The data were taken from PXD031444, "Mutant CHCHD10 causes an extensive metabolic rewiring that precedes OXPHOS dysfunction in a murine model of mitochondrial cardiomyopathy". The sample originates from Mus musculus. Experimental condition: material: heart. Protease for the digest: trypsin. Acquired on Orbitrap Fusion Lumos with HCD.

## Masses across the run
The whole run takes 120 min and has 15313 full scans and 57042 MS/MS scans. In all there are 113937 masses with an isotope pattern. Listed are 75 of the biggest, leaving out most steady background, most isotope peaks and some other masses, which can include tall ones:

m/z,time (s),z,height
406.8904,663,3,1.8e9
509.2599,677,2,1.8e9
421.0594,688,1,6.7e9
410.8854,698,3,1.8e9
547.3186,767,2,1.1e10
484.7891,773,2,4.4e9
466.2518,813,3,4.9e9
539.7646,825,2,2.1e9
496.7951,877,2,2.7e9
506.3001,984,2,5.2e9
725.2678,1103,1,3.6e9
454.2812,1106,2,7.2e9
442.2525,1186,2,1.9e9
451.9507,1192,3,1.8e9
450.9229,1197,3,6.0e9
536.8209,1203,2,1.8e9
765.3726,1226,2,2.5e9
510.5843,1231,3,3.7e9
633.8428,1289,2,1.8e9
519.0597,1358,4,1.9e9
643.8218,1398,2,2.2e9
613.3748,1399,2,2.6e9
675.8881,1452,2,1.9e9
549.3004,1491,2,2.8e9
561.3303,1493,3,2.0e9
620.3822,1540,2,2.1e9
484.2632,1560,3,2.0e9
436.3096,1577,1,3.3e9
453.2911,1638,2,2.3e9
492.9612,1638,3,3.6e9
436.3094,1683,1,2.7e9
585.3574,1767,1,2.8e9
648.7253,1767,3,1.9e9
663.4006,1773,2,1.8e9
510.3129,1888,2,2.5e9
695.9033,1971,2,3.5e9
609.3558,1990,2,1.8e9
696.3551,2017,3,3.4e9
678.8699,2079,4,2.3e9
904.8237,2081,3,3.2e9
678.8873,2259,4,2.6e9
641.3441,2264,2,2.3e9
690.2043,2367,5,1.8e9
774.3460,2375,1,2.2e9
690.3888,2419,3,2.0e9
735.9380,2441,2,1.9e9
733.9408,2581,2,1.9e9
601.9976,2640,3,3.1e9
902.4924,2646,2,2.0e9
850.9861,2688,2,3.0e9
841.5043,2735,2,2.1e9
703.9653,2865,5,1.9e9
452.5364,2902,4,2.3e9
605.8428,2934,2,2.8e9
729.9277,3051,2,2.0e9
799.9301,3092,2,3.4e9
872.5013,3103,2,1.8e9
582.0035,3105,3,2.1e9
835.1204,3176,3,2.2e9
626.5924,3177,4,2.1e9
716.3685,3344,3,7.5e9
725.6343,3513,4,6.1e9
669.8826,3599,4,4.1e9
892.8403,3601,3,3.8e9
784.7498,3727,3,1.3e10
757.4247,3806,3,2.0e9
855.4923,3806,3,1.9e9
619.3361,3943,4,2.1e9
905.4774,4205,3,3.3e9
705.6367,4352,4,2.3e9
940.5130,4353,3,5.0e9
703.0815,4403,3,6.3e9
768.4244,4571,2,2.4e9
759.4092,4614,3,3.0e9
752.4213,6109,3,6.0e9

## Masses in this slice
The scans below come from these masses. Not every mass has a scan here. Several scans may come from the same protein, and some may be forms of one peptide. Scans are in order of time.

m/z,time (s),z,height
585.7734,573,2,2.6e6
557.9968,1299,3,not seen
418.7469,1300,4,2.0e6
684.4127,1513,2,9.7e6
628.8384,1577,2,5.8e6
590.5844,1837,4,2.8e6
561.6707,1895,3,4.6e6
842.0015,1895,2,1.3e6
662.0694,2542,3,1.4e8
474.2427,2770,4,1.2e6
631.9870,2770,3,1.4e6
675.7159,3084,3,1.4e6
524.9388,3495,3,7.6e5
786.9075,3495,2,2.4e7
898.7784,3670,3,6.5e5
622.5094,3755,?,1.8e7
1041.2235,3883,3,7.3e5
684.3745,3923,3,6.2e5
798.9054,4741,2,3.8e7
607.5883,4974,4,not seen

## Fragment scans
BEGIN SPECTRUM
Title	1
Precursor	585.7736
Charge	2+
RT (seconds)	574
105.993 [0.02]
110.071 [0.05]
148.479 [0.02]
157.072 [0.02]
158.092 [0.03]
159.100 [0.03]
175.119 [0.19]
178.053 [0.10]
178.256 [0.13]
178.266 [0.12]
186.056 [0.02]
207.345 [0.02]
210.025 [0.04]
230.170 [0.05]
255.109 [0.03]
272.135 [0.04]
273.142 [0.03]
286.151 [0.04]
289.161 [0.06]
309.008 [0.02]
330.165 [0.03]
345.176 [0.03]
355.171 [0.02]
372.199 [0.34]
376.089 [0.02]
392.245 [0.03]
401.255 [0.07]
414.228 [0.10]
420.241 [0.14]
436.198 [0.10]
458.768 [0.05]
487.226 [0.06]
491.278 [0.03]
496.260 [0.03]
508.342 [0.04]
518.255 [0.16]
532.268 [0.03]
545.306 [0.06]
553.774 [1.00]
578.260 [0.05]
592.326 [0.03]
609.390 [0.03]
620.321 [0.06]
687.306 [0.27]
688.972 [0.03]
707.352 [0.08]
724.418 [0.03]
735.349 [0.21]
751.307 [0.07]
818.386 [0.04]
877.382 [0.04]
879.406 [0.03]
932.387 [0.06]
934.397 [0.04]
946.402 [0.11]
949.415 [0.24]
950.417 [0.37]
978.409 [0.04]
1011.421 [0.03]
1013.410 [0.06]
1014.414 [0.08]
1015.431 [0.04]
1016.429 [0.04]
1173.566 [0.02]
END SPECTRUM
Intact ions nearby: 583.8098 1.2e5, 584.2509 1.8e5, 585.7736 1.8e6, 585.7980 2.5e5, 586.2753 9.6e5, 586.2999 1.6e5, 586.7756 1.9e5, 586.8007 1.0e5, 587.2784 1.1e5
Fragment ions: 175.119 (y1), 289.161 (y2), 436.198 (y3), 751.307 (y6), 420.241 (b1), 491.278 (b2), 620.321 (b3), 735.349 (b4), 158.092 (y1-NH3), 272.135 (y2-NH3), 372.199 (y3-CH4SO), 487.226 (y4-CH4SO), 687.306 (y6-CH4SO), 818.386 (b5-CH4SO), 978.409 (b6-H2O), 392.245 (a1), 592.326 (a3), 707.352 (a4), 553.774 (precursor-CH4SO^2+)
Peptide call: [TMTpro]-DAEDM[Oxidation]NR (0.99)

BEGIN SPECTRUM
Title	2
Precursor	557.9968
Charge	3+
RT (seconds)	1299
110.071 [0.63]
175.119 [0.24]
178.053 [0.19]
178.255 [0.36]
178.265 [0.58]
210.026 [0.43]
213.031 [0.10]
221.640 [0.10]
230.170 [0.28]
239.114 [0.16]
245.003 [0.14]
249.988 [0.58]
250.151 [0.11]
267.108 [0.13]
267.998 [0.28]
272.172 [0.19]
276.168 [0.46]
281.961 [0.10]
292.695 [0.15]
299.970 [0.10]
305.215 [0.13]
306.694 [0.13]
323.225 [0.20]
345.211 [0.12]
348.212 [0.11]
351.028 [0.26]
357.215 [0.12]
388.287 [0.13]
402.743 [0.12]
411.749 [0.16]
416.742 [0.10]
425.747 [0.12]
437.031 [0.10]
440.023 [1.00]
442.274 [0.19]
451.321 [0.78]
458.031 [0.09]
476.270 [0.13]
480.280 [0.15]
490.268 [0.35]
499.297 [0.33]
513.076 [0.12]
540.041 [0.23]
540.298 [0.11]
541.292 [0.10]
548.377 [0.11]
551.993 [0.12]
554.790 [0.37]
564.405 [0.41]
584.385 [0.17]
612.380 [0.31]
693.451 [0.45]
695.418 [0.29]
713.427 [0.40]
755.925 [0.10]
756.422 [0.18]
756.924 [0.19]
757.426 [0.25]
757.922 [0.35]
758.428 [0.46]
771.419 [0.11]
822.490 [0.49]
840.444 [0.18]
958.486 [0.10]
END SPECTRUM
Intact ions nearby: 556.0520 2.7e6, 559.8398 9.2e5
Fragment ions: 451.321 (y1), 564.405 (y2), 693.451 (y3), 822.490 (y4), 411.749 (y4^2+), 480.280 (y5^2+), 442.274 (b1), 221.640 (b1^2+), 499.297 (b2), 250.151 (b2^2+), 612.380 (b3), 306.694 (b3^2+), 713.427 (b4), 357.215 (b4^2+), 425.747 (b5^2+), 490.268 (b6^2+), 554.790 (b7^2+), 402.743 (y4-H2O^2+), 695.418 (b4-H2O), 348.212 (b4-H2O^2+), 416.742 (b5-H2O^2+), 584.385 (a3), 551.993 (precursor-H2O^3+), 239.114 (TH internal), 267.108 (HE internal), 110.071 (imm(H)), 305.215 (whole tag)
Peptide call: [TMTpro]-HGLTHEELK[TMTpro] (0.99)

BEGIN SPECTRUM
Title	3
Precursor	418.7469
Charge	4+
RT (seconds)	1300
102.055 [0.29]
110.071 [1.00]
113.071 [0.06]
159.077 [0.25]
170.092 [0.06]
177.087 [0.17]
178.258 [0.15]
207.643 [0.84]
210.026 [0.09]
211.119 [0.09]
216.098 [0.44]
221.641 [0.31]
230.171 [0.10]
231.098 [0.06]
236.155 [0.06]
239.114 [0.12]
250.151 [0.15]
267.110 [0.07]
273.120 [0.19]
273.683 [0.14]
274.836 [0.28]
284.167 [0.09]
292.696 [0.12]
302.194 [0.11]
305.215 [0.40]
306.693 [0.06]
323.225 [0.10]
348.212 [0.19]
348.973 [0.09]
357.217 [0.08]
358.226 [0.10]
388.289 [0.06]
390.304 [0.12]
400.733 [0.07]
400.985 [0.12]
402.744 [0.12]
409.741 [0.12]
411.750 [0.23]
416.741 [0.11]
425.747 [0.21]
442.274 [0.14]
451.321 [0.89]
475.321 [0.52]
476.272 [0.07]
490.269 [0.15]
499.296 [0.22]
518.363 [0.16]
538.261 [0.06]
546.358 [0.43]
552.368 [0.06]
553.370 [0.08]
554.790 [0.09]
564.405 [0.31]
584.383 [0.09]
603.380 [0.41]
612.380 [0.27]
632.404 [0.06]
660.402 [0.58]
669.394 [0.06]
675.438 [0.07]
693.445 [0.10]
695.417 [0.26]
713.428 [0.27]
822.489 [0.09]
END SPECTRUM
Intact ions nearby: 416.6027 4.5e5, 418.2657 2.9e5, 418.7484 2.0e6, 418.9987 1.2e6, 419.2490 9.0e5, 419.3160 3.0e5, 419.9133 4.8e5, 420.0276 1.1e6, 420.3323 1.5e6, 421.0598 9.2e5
The same neutral mass as scan 2, at another charge and at about the same time. Shared peaks include that scan's b5^2+, b6^2+, b7^2+, y1, y2, y3, y4 and y4^2+.
Fragment ions: 451.321 (y1), 564.405 (y2), 693.445 (y3), 822.489 (y4), 411.750 (y4^2+), 442.274 (b1), 221.641 (b1^2+), 499.296 (b2), 250.151 (b2^2+), 612.380 (b3), 306.693 (b3^2+), 713.428 (b4), 357.217 (b4^2+), 425.747 (b5^2+), 284.167 (b5^3+), 490.269 (b6^2+), 554.790 (b7^2+), 675.438 (y3-H2O), 402.744 (y4-H2O^2+), 695.417 (b4-H2O), 348.212 (b4-H2O^2+), 416.741 (b5-H2O^2+), 584.383 (a3), 211.119 (TH-CO internal), 239.114 (TH internal), 267.110 (HE internal), 102.055 (imm(E)), 110.071 (imm(H)), 305.215 (whole tag)
Peptide call: [TMTpro]-HGLTHEELK[TMTpro] (0.99)

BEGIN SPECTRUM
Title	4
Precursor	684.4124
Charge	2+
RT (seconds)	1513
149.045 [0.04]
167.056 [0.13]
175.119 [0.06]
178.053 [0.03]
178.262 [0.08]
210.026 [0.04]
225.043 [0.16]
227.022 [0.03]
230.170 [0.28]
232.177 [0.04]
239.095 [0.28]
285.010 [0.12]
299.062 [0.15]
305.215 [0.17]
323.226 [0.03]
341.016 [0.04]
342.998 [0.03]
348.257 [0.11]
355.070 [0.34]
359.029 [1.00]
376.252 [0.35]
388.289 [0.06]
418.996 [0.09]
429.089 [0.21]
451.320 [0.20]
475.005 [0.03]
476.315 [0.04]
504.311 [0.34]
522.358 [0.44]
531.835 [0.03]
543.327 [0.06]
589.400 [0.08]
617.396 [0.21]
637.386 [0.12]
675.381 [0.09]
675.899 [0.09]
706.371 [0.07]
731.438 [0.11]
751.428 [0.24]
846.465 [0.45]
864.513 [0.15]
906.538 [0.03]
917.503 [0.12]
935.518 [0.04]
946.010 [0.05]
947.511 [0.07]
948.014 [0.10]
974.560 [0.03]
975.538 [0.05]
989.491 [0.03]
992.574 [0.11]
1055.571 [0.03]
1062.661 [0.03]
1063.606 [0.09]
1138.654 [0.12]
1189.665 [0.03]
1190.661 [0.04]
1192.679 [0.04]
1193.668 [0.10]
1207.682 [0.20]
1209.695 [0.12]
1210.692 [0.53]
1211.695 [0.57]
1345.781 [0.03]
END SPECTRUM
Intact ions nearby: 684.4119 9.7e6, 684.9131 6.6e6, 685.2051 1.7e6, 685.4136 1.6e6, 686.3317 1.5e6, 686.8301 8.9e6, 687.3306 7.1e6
Fragment ions: 451.320 (y1), 522.358 (y2), 637.386 (y3), 751.428 (y4), 864.513 (y5), 992.574 (y6), 376.252 (b1), 504.311 (b2), 617.396 (b3), 731.438 (b4), 846.465 (b5), 917.503 (b6), 974.560 (y6-H2O), 975.538 (y6-NH3), 348.257 (a1), 476.315 (a2), 589.400 (a3), 675.899 (precursor-NH3^2+), 305.215 (whole tag)
Peptide call: [TMTpro]-AQINDAK[TMTpro] (0.99)

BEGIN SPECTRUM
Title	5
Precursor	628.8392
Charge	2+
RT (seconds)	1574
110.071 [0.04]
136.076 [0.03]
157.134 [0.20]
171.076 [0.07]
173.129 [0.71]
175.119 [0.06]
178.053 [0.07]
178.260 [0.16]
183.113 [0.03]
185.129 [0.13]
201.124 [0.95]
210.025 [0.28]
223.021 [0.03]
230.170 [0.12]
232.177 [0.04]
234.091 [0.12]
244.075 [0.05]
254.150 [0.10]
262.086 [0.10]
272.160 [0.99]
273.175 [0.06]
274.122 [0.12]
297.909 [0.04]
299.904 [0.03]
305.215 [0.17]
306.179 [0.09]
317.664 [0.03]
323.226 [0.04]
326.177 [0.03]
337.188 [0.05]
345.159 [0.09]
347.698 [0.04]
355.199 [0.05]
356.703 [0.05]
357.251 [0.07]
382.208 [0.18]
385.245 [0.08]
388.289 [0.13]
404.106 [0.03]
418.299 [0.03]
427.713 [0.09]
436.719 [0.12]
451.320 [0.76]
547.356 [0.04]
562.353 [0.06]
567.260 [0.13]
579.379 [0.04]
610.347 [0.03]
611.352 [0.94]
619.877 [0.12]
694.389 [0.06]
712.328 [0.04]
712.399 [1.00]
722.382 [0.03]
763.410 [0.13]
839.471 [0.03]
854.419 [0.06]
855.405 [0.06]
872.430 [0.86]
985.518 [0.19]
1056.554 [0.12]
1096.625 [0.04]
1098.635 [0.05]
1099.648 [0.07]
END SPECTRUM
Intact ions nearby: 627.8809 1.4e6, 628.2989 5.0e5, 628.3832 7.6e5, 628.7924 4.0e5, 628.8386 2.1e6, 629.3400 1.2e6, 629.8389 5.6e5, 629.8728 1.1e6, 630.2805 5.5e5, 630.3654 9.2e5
Fragment ions: 451.320 (y1), 611.352 (y2), 712.399 (y3), 872.430 (y4), 436.719 (y4^2+), 985.518 (y5), 1056.554 (y6), 201.124 (b2), 272.160 (b3), 385.245 (b4), 694.389 (y3-H2O), 854.419 (y4-H2O), 855.405 (y4-NH3), 427.713 (y4-H2O^2+), 183.113 (b2-H2O), 254.150 (b3-H2O), 173.129 (a2), 357.251 (a4), 157.134 (AL-CO internal), 185.129 (AL internal), 234.091 (C[Carbamidomethyl]T-CO internal), 244.075 (C[Carbamidomethyl]T-H2O internal), 262.086 (C[Carbamidomethyl]T internal), 274.122 (LC[Carbamidomethyl] internal), 345.159 (ALC[Carbamidomethyl] internal), 305.215 (whole tag)
Peptide call: TVALC[Carbamidomethyl]TC[Carbamidomethyl]K[TMTpro] (0.99)

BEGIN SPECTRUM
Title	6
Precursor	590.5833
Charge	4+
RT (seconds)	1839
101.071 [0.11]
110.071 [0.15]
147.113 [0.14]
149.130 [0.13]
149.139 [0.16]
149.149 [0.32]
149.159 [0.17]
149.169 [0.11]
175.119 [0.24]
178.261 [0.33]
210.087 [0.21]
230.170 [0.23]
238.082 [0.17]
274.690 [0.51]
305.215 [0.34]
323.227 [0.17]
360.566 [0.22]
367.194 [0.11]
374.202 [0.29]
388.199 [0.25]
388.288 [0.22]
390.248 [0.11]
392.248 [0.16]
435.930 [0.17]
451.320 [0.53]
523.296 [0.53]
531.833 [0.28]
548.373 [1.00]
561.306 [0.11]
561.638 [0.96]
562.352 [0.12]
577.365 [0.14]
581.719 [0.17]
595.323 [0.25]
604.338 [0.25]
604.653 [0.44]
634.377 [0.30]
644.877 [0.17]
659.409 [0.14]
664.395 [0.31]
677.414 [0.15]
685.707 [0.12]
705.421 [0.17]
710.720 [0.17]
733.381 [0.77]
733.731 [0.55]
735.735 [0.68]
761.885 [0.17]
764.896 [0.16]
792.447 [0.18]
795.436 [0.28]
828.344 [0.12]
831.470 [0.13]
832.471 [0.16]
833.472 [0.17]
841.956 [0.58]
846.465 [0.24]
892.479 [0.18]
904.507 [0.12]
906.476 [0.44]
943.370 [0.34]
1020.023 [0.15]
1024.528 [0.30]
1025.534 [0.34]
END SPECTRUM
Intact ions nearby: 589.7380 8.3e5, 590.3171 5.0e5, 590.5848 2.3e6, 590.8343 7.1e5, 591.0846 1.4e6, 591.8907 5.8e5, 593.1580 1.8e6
Fragment ions: 451.320 (y1), 548.373 (y2), 274.690 (y2^2+), 677.414 (y3), 792.447 (y4), 360.566 (b4^3+), 435.930 (b6^3+), 523.296 (b8^3+), 841.956 (b9^2+), 561.638 (b9^3+), 906.476 (b10^2+), 604.653 (b10^3+), 659.409 (y3-H2O), 531.833 (b4-NH3^2+), 644.877 (b6-NH3^2+), 305.215 (whole tag)
Peptide call: [TMTpro]-GRK[TMTpro]EPEFDDEPK[TMTpro] (0.95)

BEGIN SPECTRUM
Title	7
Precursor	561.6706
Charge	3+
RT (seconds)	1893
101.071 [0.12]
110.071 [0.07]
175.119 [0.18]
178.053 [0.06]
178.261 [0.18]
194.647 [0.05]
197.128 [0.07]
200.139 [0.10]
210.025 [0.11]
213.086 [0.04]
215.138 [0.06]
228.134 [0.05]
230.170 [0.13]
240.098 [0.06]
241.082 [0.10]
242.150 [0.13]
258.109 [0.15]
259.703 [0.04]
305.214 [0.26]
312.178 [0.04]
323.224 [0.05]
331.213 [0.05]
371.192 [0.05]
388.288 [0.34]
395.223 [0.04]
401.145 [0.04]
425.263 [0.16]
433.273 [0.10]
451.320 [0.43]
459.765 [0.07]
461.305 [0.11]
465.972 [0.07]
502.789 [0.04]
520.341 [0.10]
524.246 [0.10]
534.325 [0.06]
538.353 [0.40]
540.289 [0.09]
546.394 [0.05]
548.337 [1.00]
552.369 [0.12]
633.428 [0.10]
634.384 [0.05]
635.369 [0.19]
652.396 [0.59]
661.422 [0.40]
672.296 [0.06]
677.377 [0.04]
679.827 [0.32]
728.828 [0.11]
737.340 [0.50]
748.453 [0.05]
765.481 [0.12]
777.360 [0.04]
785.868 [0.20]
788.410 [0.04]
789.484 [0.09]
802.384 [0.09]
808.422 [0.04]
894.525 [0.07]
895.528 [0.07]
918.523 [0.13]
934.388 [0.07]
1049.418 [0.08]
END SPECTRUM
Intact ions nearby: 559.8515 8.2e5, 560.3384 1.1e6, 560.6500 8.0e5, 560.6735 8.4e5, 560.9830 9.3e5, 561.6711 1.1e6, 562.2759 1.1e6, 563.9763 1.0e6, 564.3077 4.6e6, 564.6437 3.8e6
Fragment ions: 451.320 (y1), 538.353 (y2), 652.396 (y3), 765.481 (y4), 894.525 (y5), 548.337 (b2), 661.422 (b3), 331.213 (b3^2+), 789.484 (b4), 918.523 (b5), 459.765 (b5^2+), 634.384 (y3-H2O), 635.369 (y3-NH3), 748.453 (y4-NH3), 502.789 (y6-H2O^2+), 520.341 (a2), 633.428 (a3), 200.139 (IN-CO internal), 228.134 (IN internal), 240.098 (QE-H2O internal), 242.150 (IQ internal), 258.109 (QE internal), 371.192 (IQE internal), 546.394 (K[TMTpro]I internal), 101.071 (imm(Q)), 305.214 (whole tag), 895.528 (y5 isotope)
Peptide call: DK[TMTpro]IQEINSK[TMTpro] (0.99)

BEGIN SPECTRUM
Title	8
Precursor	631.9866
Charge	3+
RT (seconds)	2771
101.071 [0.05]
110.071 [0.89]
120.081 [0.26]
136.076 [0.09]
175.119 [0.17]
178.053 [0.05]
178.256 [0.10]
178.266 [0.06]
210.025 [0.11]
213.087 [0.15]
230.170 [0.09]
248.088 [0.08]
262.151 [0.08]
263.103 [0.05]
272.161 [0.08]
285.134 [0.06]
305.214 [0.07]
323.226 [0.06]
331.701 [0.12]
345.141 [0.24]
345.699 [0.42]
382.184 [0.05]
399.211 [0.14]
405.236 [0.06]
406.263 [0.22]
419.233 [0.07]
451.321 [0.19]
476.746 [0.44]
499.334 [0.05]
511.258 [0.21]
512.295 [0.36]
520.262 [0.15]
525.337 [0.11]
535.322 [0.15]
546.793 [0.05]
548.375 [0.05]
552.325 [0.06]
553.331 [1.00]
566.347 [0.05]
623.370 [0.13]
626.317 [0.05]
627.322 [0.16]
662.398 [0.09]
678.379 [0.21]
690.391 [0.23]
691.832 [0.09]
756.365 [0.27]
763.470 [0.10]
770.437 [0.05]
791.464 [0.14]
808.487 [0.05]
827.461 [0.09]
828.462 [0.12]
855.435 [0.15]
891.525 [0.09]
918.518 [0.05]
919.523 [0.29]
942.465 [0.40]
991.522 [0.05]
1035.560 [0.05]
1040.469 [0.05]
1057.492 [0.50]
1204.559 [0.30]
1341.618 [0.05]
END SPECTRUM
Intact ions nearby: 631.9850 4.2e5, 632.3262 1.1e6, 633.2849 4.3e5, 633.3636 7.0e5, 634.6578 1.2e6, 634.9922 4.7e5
Fragment ions: 175.119 (y1), 262.151 (y2), 399.211 (y3), 512.295 (y4), 627.322 (y5), 756.365 (y6), 855.435 (y7), 942.465 (y8), 1057.492 (y9), 1204.559 (y10), 1341.618 (y11), 406.263 (b1), 553.331 (b2), 690.391 (b3), 345.699 (b3^2+), 419.233 (b4^2+), 476.746 (b5^2+), 520.262 (b6^2+), 691.832 (b9^2+), 382.184 (y3-NH3), 1040.469 (y9-NH3), 535.322 (b2-H2O), 511.258 (b6-H2O^2+), 525.337 (a2), 662.398 (a3), 626.317 (precursor-NH3^3+), 263.103 (FD internal), 285.134 (FH internal), 110.071 (imm(H)), 120.081 (imm(F)), 305.214 (whole tag)
Peptide call: [TMTpro]-TFHFDSVEDIHSR (0.99)

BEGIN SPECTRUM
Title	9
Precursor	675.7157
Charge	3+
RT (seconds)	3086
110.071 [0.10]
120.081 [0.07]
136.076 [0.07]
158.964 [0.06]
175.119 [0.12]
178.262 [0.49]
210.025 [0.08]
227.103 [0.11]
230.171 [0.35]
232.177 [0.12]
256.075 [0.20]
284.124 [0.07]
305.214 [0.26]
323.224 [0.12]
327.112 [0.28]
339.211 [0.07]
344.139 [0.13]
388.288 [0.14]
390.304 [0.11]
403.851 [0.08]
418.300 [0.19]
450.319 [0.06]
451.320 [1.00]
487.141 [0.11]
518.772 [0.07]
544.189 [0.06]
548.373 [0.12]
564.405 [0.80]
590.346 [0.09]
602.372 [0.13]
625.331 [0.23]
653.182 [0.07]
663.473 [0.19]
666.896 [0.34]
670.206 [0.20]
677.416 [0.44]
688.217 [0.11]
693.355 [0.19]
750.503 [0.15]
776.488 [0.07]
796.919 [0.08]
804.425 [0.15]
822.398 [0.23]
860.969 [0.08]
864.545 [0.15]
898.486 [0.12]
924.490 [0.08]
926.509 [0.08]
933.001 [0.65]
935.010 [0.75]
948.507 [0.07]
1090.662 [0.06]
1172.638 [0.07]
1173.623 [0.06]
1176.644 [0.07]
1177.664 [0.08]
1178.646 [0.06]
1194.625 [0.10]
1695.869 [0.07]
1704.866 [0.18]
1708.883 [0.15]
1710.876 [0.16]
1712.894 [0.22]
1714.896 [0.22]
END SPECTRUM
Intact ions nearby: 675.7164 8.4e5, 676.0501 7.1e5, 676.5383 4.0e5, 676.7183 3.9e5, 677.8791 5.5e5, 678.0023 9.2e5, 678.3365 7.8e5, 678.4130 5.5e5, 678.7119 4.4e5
Fragment ions: 451.320 (y1), 677.416 (y3), 339.211 (y3^2+), 776.488 (y4), 1090.662 (y7), 602.372 (y8^2+), 666.896 (y9^2+), 804.425 (y11^2+), 418.300 (b1), 693.355 (b3), 822.398 (b4), 625.331 (b8^2+), 390.304 (a1), 305.214 (whole tag)
Peptide call: [TMTpro]-IC[Carbamidomethyl]DEITGRVPEK[TMTpro] (0.99)

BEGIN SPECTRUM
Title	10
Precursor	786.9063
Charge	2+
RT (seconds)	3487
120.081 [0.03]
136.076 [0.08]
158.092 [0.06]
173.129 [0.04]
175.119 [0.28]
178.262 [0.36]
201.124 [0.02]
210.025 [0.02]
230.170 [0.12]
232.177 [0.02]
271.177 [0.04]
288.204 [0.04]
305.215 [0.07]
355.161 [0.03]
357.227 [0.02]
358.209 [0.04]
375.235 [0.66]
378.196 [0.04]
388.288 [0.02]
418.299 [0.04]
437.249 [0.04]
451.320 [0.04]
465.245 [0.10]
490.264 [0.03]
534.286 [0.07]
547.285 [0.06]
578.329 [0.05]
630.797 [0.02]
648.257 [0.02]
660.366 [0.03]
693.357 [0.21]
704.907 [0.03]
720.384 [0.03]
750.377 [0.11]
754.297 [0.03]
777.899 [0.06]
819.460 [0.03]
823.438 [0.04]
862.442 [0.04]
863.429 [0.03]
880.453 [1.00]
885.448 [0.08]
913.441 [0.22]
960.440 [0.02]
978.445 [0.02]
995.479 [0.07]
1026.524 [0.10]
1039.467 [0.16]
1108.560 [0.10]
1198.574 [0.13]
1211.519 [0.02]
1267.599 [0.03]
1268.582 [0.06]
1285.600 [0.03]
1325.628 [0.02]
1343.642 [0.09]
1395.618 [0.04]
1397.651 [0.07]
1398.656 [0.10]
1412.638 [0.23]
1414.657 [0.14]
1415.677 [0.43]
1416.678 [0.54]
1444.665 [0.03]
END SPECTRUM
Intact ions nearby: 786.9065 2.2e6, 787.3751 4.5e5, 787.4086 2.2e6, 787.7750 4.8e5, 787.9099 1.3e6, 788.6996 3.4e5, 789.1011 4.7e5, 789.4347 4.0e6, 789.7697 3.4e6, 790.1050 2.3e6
Fragment ions: 175.119 (y1), 288.204 (y2), 375.235 (y3), 490.264 (y4), 547.285 (y5), 660.366 (y6), 823.438 (y7), 880.453 (y8), 995.479 (y9), 1108.560 (y10), 465.245 (b1), 578.329 (b2), 693.357 (b3), 750.377 (b4), 913.441 (b5), 1026.524 (b6), 1198.574 (b8), 1285.600 (b9), 158.092 (y1-NH3), 271.177 (y2-NH3), 357.227 (y3-H2O), 358.209 (y3-NH3), 862.442 (y8-H2O), 863.429 (y8-NH3), 978.445 (y9-NH3), 1267.599 (b9-H2O), 437.249 (a1), 885.448 (a5), 777.899 (precursor-H2O^2+), 173.129 (SI-CO internal), 201.124 (SI internal), 136.076 (imm(Y)), 305.215 (whole tag)
Peptide call: [TMTpro]-C[Carbamidomethyl]LDGYIGDSIR (0.99)

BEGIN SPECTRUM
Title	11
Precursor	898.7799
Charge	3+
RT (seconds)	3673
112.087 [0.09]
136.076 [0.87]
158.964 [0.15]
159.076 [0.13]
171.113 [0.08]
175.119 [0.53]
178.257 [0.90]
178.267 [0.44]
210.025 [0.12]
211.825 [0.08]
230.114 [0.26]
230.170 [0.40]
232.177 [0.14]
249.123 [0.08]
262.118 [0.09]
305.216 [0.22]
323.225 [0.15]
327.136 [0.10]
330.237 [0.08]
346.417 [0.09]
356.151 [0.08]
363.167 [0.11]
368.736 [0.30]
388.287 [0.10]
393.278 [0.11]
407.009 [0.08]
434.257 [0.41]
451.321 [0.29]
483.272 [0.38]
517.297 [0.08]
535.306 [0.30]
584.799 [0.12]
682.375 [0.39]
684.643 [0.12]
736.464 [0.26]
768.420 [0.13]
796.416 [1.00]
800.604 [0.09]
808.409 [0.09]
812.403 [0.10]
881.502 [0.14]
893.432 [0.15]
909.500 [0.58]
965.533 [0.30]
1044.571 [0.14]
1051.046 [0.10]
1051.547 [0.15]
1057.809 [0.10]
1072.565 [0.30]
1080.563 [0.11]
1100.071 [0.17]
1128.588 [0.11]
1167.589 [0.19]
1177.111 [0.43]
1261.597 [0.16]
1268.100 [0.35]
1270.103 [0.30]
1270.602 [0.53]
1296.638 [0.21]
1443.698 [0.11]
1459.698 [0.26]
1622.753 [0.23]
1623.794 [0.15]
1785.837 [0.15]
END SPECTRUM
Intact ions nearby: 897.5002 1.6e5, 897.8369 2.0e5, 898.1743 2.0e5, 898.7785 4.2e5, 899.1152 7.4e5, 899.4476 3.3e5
Fragment ions: 175.119 (y1), 736.464 (y3), 368.736 (y3^2+), 965.533 (y5), 483.272 (y5^2+), 1080.563 (y6), 1167.589 (y7), 1296.638 (y8), 1459.698 (y9), 1622.753 (y10), 1785.837 (y11), 434.257 (b1), 535.306 (b2), 682.375 (b3), 796.416 (b4), 909.500 (b5), 1072.565 (b6), 517.297 (b2-H2O), 768.420 (a4), 881.502 (a5), 1044.571 (a6), 249.123 (TF internal), 262.118 (FN internal), 327.136 (YY internal), 363.167 (TFN internal), 112.087 (imm(R-NH3)), 136.076 (imm(Y)), 305.216 (whole tag)
Peptide call: [TMTpro]-ETFNLYYYESDNDK[TMTpro]ER (0.99)

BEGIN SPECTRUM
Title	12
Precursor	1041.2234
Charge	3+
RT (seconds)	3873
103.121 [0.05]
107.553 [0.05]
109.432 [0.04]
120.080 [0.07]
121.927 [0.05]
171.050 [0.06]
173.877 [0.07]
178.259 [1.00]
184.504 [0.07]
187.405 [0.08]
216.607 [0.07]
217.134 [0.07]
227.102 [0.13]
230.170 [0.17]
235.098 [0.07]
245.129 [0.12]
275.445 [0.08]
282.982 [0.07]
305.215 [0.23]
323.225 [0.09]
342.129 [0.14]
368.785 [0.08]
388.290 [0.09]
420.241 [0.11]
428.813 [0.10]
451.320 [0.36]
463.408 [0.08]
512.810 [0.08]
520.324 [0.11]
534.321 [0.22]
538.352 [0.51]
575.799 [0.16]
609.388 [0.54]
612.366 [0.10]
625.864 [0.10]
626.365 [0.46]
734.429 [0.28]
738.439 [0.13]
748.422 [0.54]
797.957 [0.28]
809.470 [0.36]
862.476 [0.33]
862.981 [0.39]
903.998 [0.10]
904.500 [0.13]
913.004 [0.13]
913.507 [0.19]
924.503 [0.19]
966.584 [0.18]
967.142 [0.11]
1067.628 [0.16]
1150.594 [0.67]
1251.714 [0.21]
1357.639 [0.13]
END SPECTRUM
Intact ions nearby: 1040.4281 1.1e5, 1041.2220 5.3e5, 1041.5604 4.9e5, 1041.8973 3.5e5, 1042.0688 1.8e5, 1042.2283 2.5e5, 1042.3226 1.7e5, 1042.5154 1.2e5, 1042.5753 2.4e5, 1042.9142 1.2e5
Fragment ions: 451.320 (y1), 538.352 (y2), 609.388 (y3), 738.439 (y4), 809.470 (y5), 924.503 (y6), 1150.594 (y8), 575.799 (y8^2+), 420.241 (b1), 966.584 (b3), 1067.628 (b4), 534.321 (b4^2+), 1251.714 (b6), 626.365 (b6^2+), 748.422 (b8^2+), 797.957 (b9^2+), 862.476 (b10^2+), 913.004 (b11^2+), 903.998 (b11-H2O^2+), 904.500 (b11-NH3^2+), 217.134 (PF-CO internal), 227.102 (PE internal), 245.129 (PF internal), 342.129 (PED internal), 120.080 (imm(F)), 305.215 (whole tag), 862.981 (b10^2+ isotope), 913.507 (b11^2+ isotope)
Peptide call: [TMTpro]-DK[TMTpro]NTPSPFVETFPEDAEASK[TMTpro] (0.99)

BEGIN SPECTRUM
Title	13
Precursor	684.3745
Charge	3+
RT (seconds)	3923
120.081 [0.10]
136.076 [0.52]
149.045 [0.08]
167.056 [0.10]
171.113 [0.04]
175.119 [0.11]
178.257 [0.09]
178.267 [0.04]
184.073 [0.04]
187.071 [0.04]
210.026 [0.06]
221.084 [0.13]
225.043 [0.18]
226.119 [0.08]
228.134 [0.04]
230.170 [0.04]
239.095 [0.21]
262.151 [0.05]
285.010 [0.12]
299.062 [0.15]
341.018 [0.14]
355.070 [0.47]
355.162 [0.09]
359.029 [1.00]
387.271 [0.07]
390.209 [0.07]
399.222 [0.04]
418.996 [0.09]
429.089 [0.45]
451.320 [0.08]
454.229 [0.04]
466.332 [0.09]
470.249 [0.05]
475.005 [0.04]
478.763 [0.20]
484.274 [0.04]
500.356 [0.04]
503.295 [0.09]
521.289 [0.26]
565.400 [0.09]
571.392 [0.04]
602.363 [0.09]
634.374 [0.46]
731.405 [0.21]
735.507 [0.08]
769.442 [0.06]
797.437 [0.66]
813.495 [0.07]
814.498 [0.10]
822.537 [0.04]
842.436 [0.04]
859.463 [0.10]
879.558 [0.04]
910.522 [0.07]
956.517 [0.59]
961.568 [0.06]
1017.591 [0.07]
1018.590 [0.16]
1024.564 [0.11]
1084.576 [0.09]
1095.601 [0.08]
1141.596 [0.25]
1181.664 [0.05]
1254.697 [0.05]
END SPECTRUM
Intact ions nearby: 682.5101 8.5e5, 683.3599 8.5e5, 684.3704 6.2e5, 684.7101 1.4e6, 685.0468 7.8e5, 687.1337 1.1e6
Fragment ions: 175.119 (y1), 262.151 (y2), 390.209 (y3), 503.295 (y4), 602.363 (y5), 731.405 (y6), 859.463 (y7), 956.517 (y8), 478.763 (y8^2+), 1084.576 (y10), 1141.596 (y11), 521.289 (b2), 634.374 (b3), 797.437 (b4), 910.522 (b5), 1024.564 (b7), 1095.601 (b8), 842.436 (y7-NH3), 470.249 (y8-NH3^2+), 769.442 (a4), 171.113 (IG internal), 226.119 (PQ internal), 228.134 (IGG internal), 355.162 (PQE internal), 454.229 (PQEV internal), 136.076 (imm(Y))
Peptide call: [TMTpro]-TDIYIGGAPQEVLQSR (0.99)

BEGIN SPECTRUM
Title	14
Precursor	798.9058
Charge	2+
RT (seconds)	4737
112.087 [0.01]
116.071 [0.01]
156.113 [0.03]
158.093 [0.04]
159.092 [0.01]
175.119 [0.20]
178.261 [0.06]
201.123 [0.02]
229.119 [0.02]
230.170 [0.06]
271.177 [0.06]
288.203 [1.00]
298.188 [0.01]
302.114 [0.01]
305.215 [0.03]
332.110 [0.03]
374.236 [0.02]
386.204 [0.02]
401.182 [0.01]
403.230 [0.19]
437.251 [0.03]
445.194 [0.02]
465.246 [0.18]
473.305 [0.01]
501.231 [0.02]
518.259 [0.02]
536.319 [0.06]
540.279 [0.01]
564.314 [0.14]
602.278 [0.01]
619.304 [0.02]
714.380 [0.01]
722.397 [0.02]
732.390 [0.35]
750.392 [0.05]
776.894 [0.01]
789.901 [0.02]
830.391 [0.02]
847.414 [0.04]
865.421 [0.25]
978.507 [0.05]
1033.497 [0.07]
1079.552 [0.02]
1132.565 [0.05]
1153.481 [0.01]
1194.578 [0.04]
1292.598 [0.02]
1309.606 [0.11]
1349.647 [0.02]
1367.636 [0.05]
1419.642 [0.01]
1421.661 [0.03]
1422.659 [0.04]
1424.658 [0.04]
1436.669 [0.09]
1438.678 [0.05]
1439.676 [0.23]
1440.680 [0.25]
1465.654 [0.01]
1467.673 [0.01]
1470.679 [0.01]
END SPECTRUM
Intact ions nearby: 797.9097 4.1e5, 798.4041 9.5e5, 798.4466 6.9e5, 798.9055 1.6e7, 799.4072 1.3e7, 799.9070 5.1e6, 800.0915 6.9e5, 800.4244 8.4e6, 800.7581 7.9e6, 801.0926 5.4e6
Fragment ions: 175.119 (y1), 288.203 (y2), 403.230 (y3), 518.259 (y4), 619.304 (y5), 732.390 (y6), 847.414 (y7), 1033.497 (y8), 1132.565 (y9), 465.246 (b1), 564.314 (b2), 750.392 (b3), 865.421 (b4), 978.507 (b5), 1079.552 (b6), 1194.578 (b7), 1309.606 (b8), 158.093 (y1-NH3), 271.177 (y2-NH3), 386.204 (y3-NH3), 501.231 (y4-NH3), 602.278 (y5-NH3), 714.380 (y6-H2O), 830.391 (y7-NH3), 437.251 (a1), 536.319 (a2), 722.397 (a3), 789.901 (precursor-H2O^2+), 201.123 (DL-CO internal), 229.119 (DL internal), 302.114 (WD internal), 332.110 (TDD internal), 401.182 (VWD internal), 445.194 (DLTD internal), 112.087 (imm(R-NH3)), 159.092 (imm(W)), 305.215 (whole tag)
Peptide call: [TMTpro]-C[Carbamidomethyl]VWDLTDDLR (0.99)

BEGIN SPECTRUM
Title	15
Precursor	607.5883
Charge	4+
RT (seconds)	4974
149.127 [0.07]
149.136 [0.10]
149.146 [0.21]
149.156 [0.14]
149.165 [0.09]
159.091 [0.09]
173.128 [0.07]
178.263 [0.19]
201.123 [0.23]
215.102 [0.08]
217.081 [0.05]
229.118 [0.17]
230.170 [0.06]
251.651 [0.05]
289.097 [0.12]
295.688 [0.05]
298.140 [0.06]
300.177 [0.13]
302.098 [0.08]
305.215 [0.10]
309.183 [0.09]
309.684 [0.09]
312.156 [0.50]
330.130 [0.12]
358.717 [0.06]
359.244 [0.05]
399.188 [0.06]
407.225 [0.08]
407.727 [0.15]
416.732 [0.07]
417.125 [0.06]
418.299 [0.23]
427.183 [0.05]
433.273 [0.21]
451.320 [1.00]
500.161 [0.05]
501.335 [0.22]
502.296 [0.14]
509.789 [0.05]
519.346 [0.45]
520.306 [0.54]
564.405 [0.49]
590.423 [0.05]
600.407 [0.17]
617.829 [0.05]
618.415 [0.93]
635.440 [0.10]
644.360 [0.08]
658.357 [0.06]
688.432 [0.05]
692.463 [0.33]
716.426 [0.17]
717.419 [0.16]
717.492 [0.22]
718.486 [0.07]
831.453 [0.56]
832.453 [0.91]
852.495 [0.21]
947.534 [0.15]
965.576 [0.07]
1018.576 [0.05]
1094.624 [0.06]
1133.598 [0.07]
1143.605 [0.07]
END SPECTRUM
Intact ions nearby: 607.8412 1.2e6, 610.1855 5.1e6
Fragment ions: 451.320 (y1), 564.405 (y2), 635.440 (y3), 692.463 (y4), 852.495 (y5), 965.576 (y6), 1094.624 (y7), 418.299 (b1), 519.346 (b2), 618.415 (b3), 947.534 (b6), 1018.576 (b7), 1133.598 (b8), 501.335 (b2-H2O), 600.407 (b3-H2O), 590.423 (a3), 173.128 (TV-CO internal), 201.123 (TV internal), 215.102 (VD internal), 217.081 (DT internal), 229.118 (VE internal), 289.097 (C[Carbamidomethyl]GA internal), 302.098 (DDA internal), 330.130 (VDD internal), 417.125 (DDAD internal), 305.215 (whole tag)
Peptide call: [TMTpro]-ITVVDDADTVELC[Carbamidomethyl]GALK[TMTpro] (0.99)

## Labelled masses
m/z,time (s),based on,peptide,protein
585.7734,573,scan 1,[TMTpro]-DAEDM[Oxidation]NR,Lama4
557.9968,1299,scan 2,[TMTpro]-HGLTHEELK[TMTpro],Thrap3
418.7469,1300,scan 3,[TMTpro]-HGLTHEELK[TMTpro],Thrap3
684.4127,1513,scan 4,[TMTpro]-AQINDAK[TMTpro],Lama4
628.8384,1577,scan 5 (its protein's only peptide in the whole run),TVALC[Carbamidomethyl]TC[Carbamidomethyl]K[TMTpro],Cisd3 (rests on one peptide)
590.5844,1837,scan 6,[TMTpro]-GRK[TMTpro]EPEFDDEPK[TMTpro],Thrap3
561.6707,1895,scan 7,DK[TMTpro]IQEINSK[TMTpro],Lama4
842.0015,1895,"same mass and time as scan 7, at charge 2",DK[TMTpro]IQEINSK[TMTpro],Lama4
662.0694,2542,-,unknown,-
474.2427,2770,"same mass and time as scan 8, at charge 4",[TMTpro]-TFHFDSVEDIHSR,Serpinb1a
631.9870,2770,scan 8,[TMTpro]-TFHFDSVEDIHSR,Serpinb1a
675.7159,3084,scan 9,[TMTpro]-IC[Carbamidomethyl]DEITGRVPEK[TMTpro],Gpd1l
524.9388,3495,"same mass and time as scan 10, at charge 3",[TMTpro]-C[Carbamidomethyl]LDGYIGDSIR,Lama4
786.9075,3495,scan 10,[TMTpro]-C[Carbamidomethyl]LDGYIGDSIR,Lama4
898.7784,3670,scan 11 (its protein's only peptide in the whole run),[TMTpro]-ETFNLYYYESDNDK[TMTpro]ER,Epha4 (rests on one peptide)
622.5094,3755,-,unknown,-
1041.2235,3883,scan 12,[TMTpro]-DK[TMTpro]NTPSPFVETFPEDAEASK[TMTpro],Gclc
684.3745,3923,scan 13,[TMTpro]-TDIYIGGAPQEVLQSR,Lama4
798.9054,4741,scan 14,[TMTpro]-C[Carbamidomethyl]VWDLTDDLR,Lama4
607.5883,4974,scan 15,[TMTpro]-ITVVDDADTVELC[Carbamidomethyl]GALK[TMTpro],Gpd1l

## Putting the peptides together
- Scans 1, 4, 7, 10, 13 and 14: 6 peptides of Laminin subunit alpha-4 (Lama4, P97927). These scans cover residues 113-123, 269-278, 386-394, 494-500, 1124-1130 and 1166-1181 of its 1816 residues.
- Scans 2, 3 and 6: 2 peptides of Thyroid hormone receptor-associated protein 3 (Thrap3, Q569Z6). These scans cover residues 437-448 and 686-694 of its 951 residues.
- Scans 9 and 15: 2 peptides of Glycerol-3-phosphate dehydrogenase 1-like protein (Gpd1l, Q3ULJ0). These scans cover residues 103-114 and 190-206 of its 351 residues.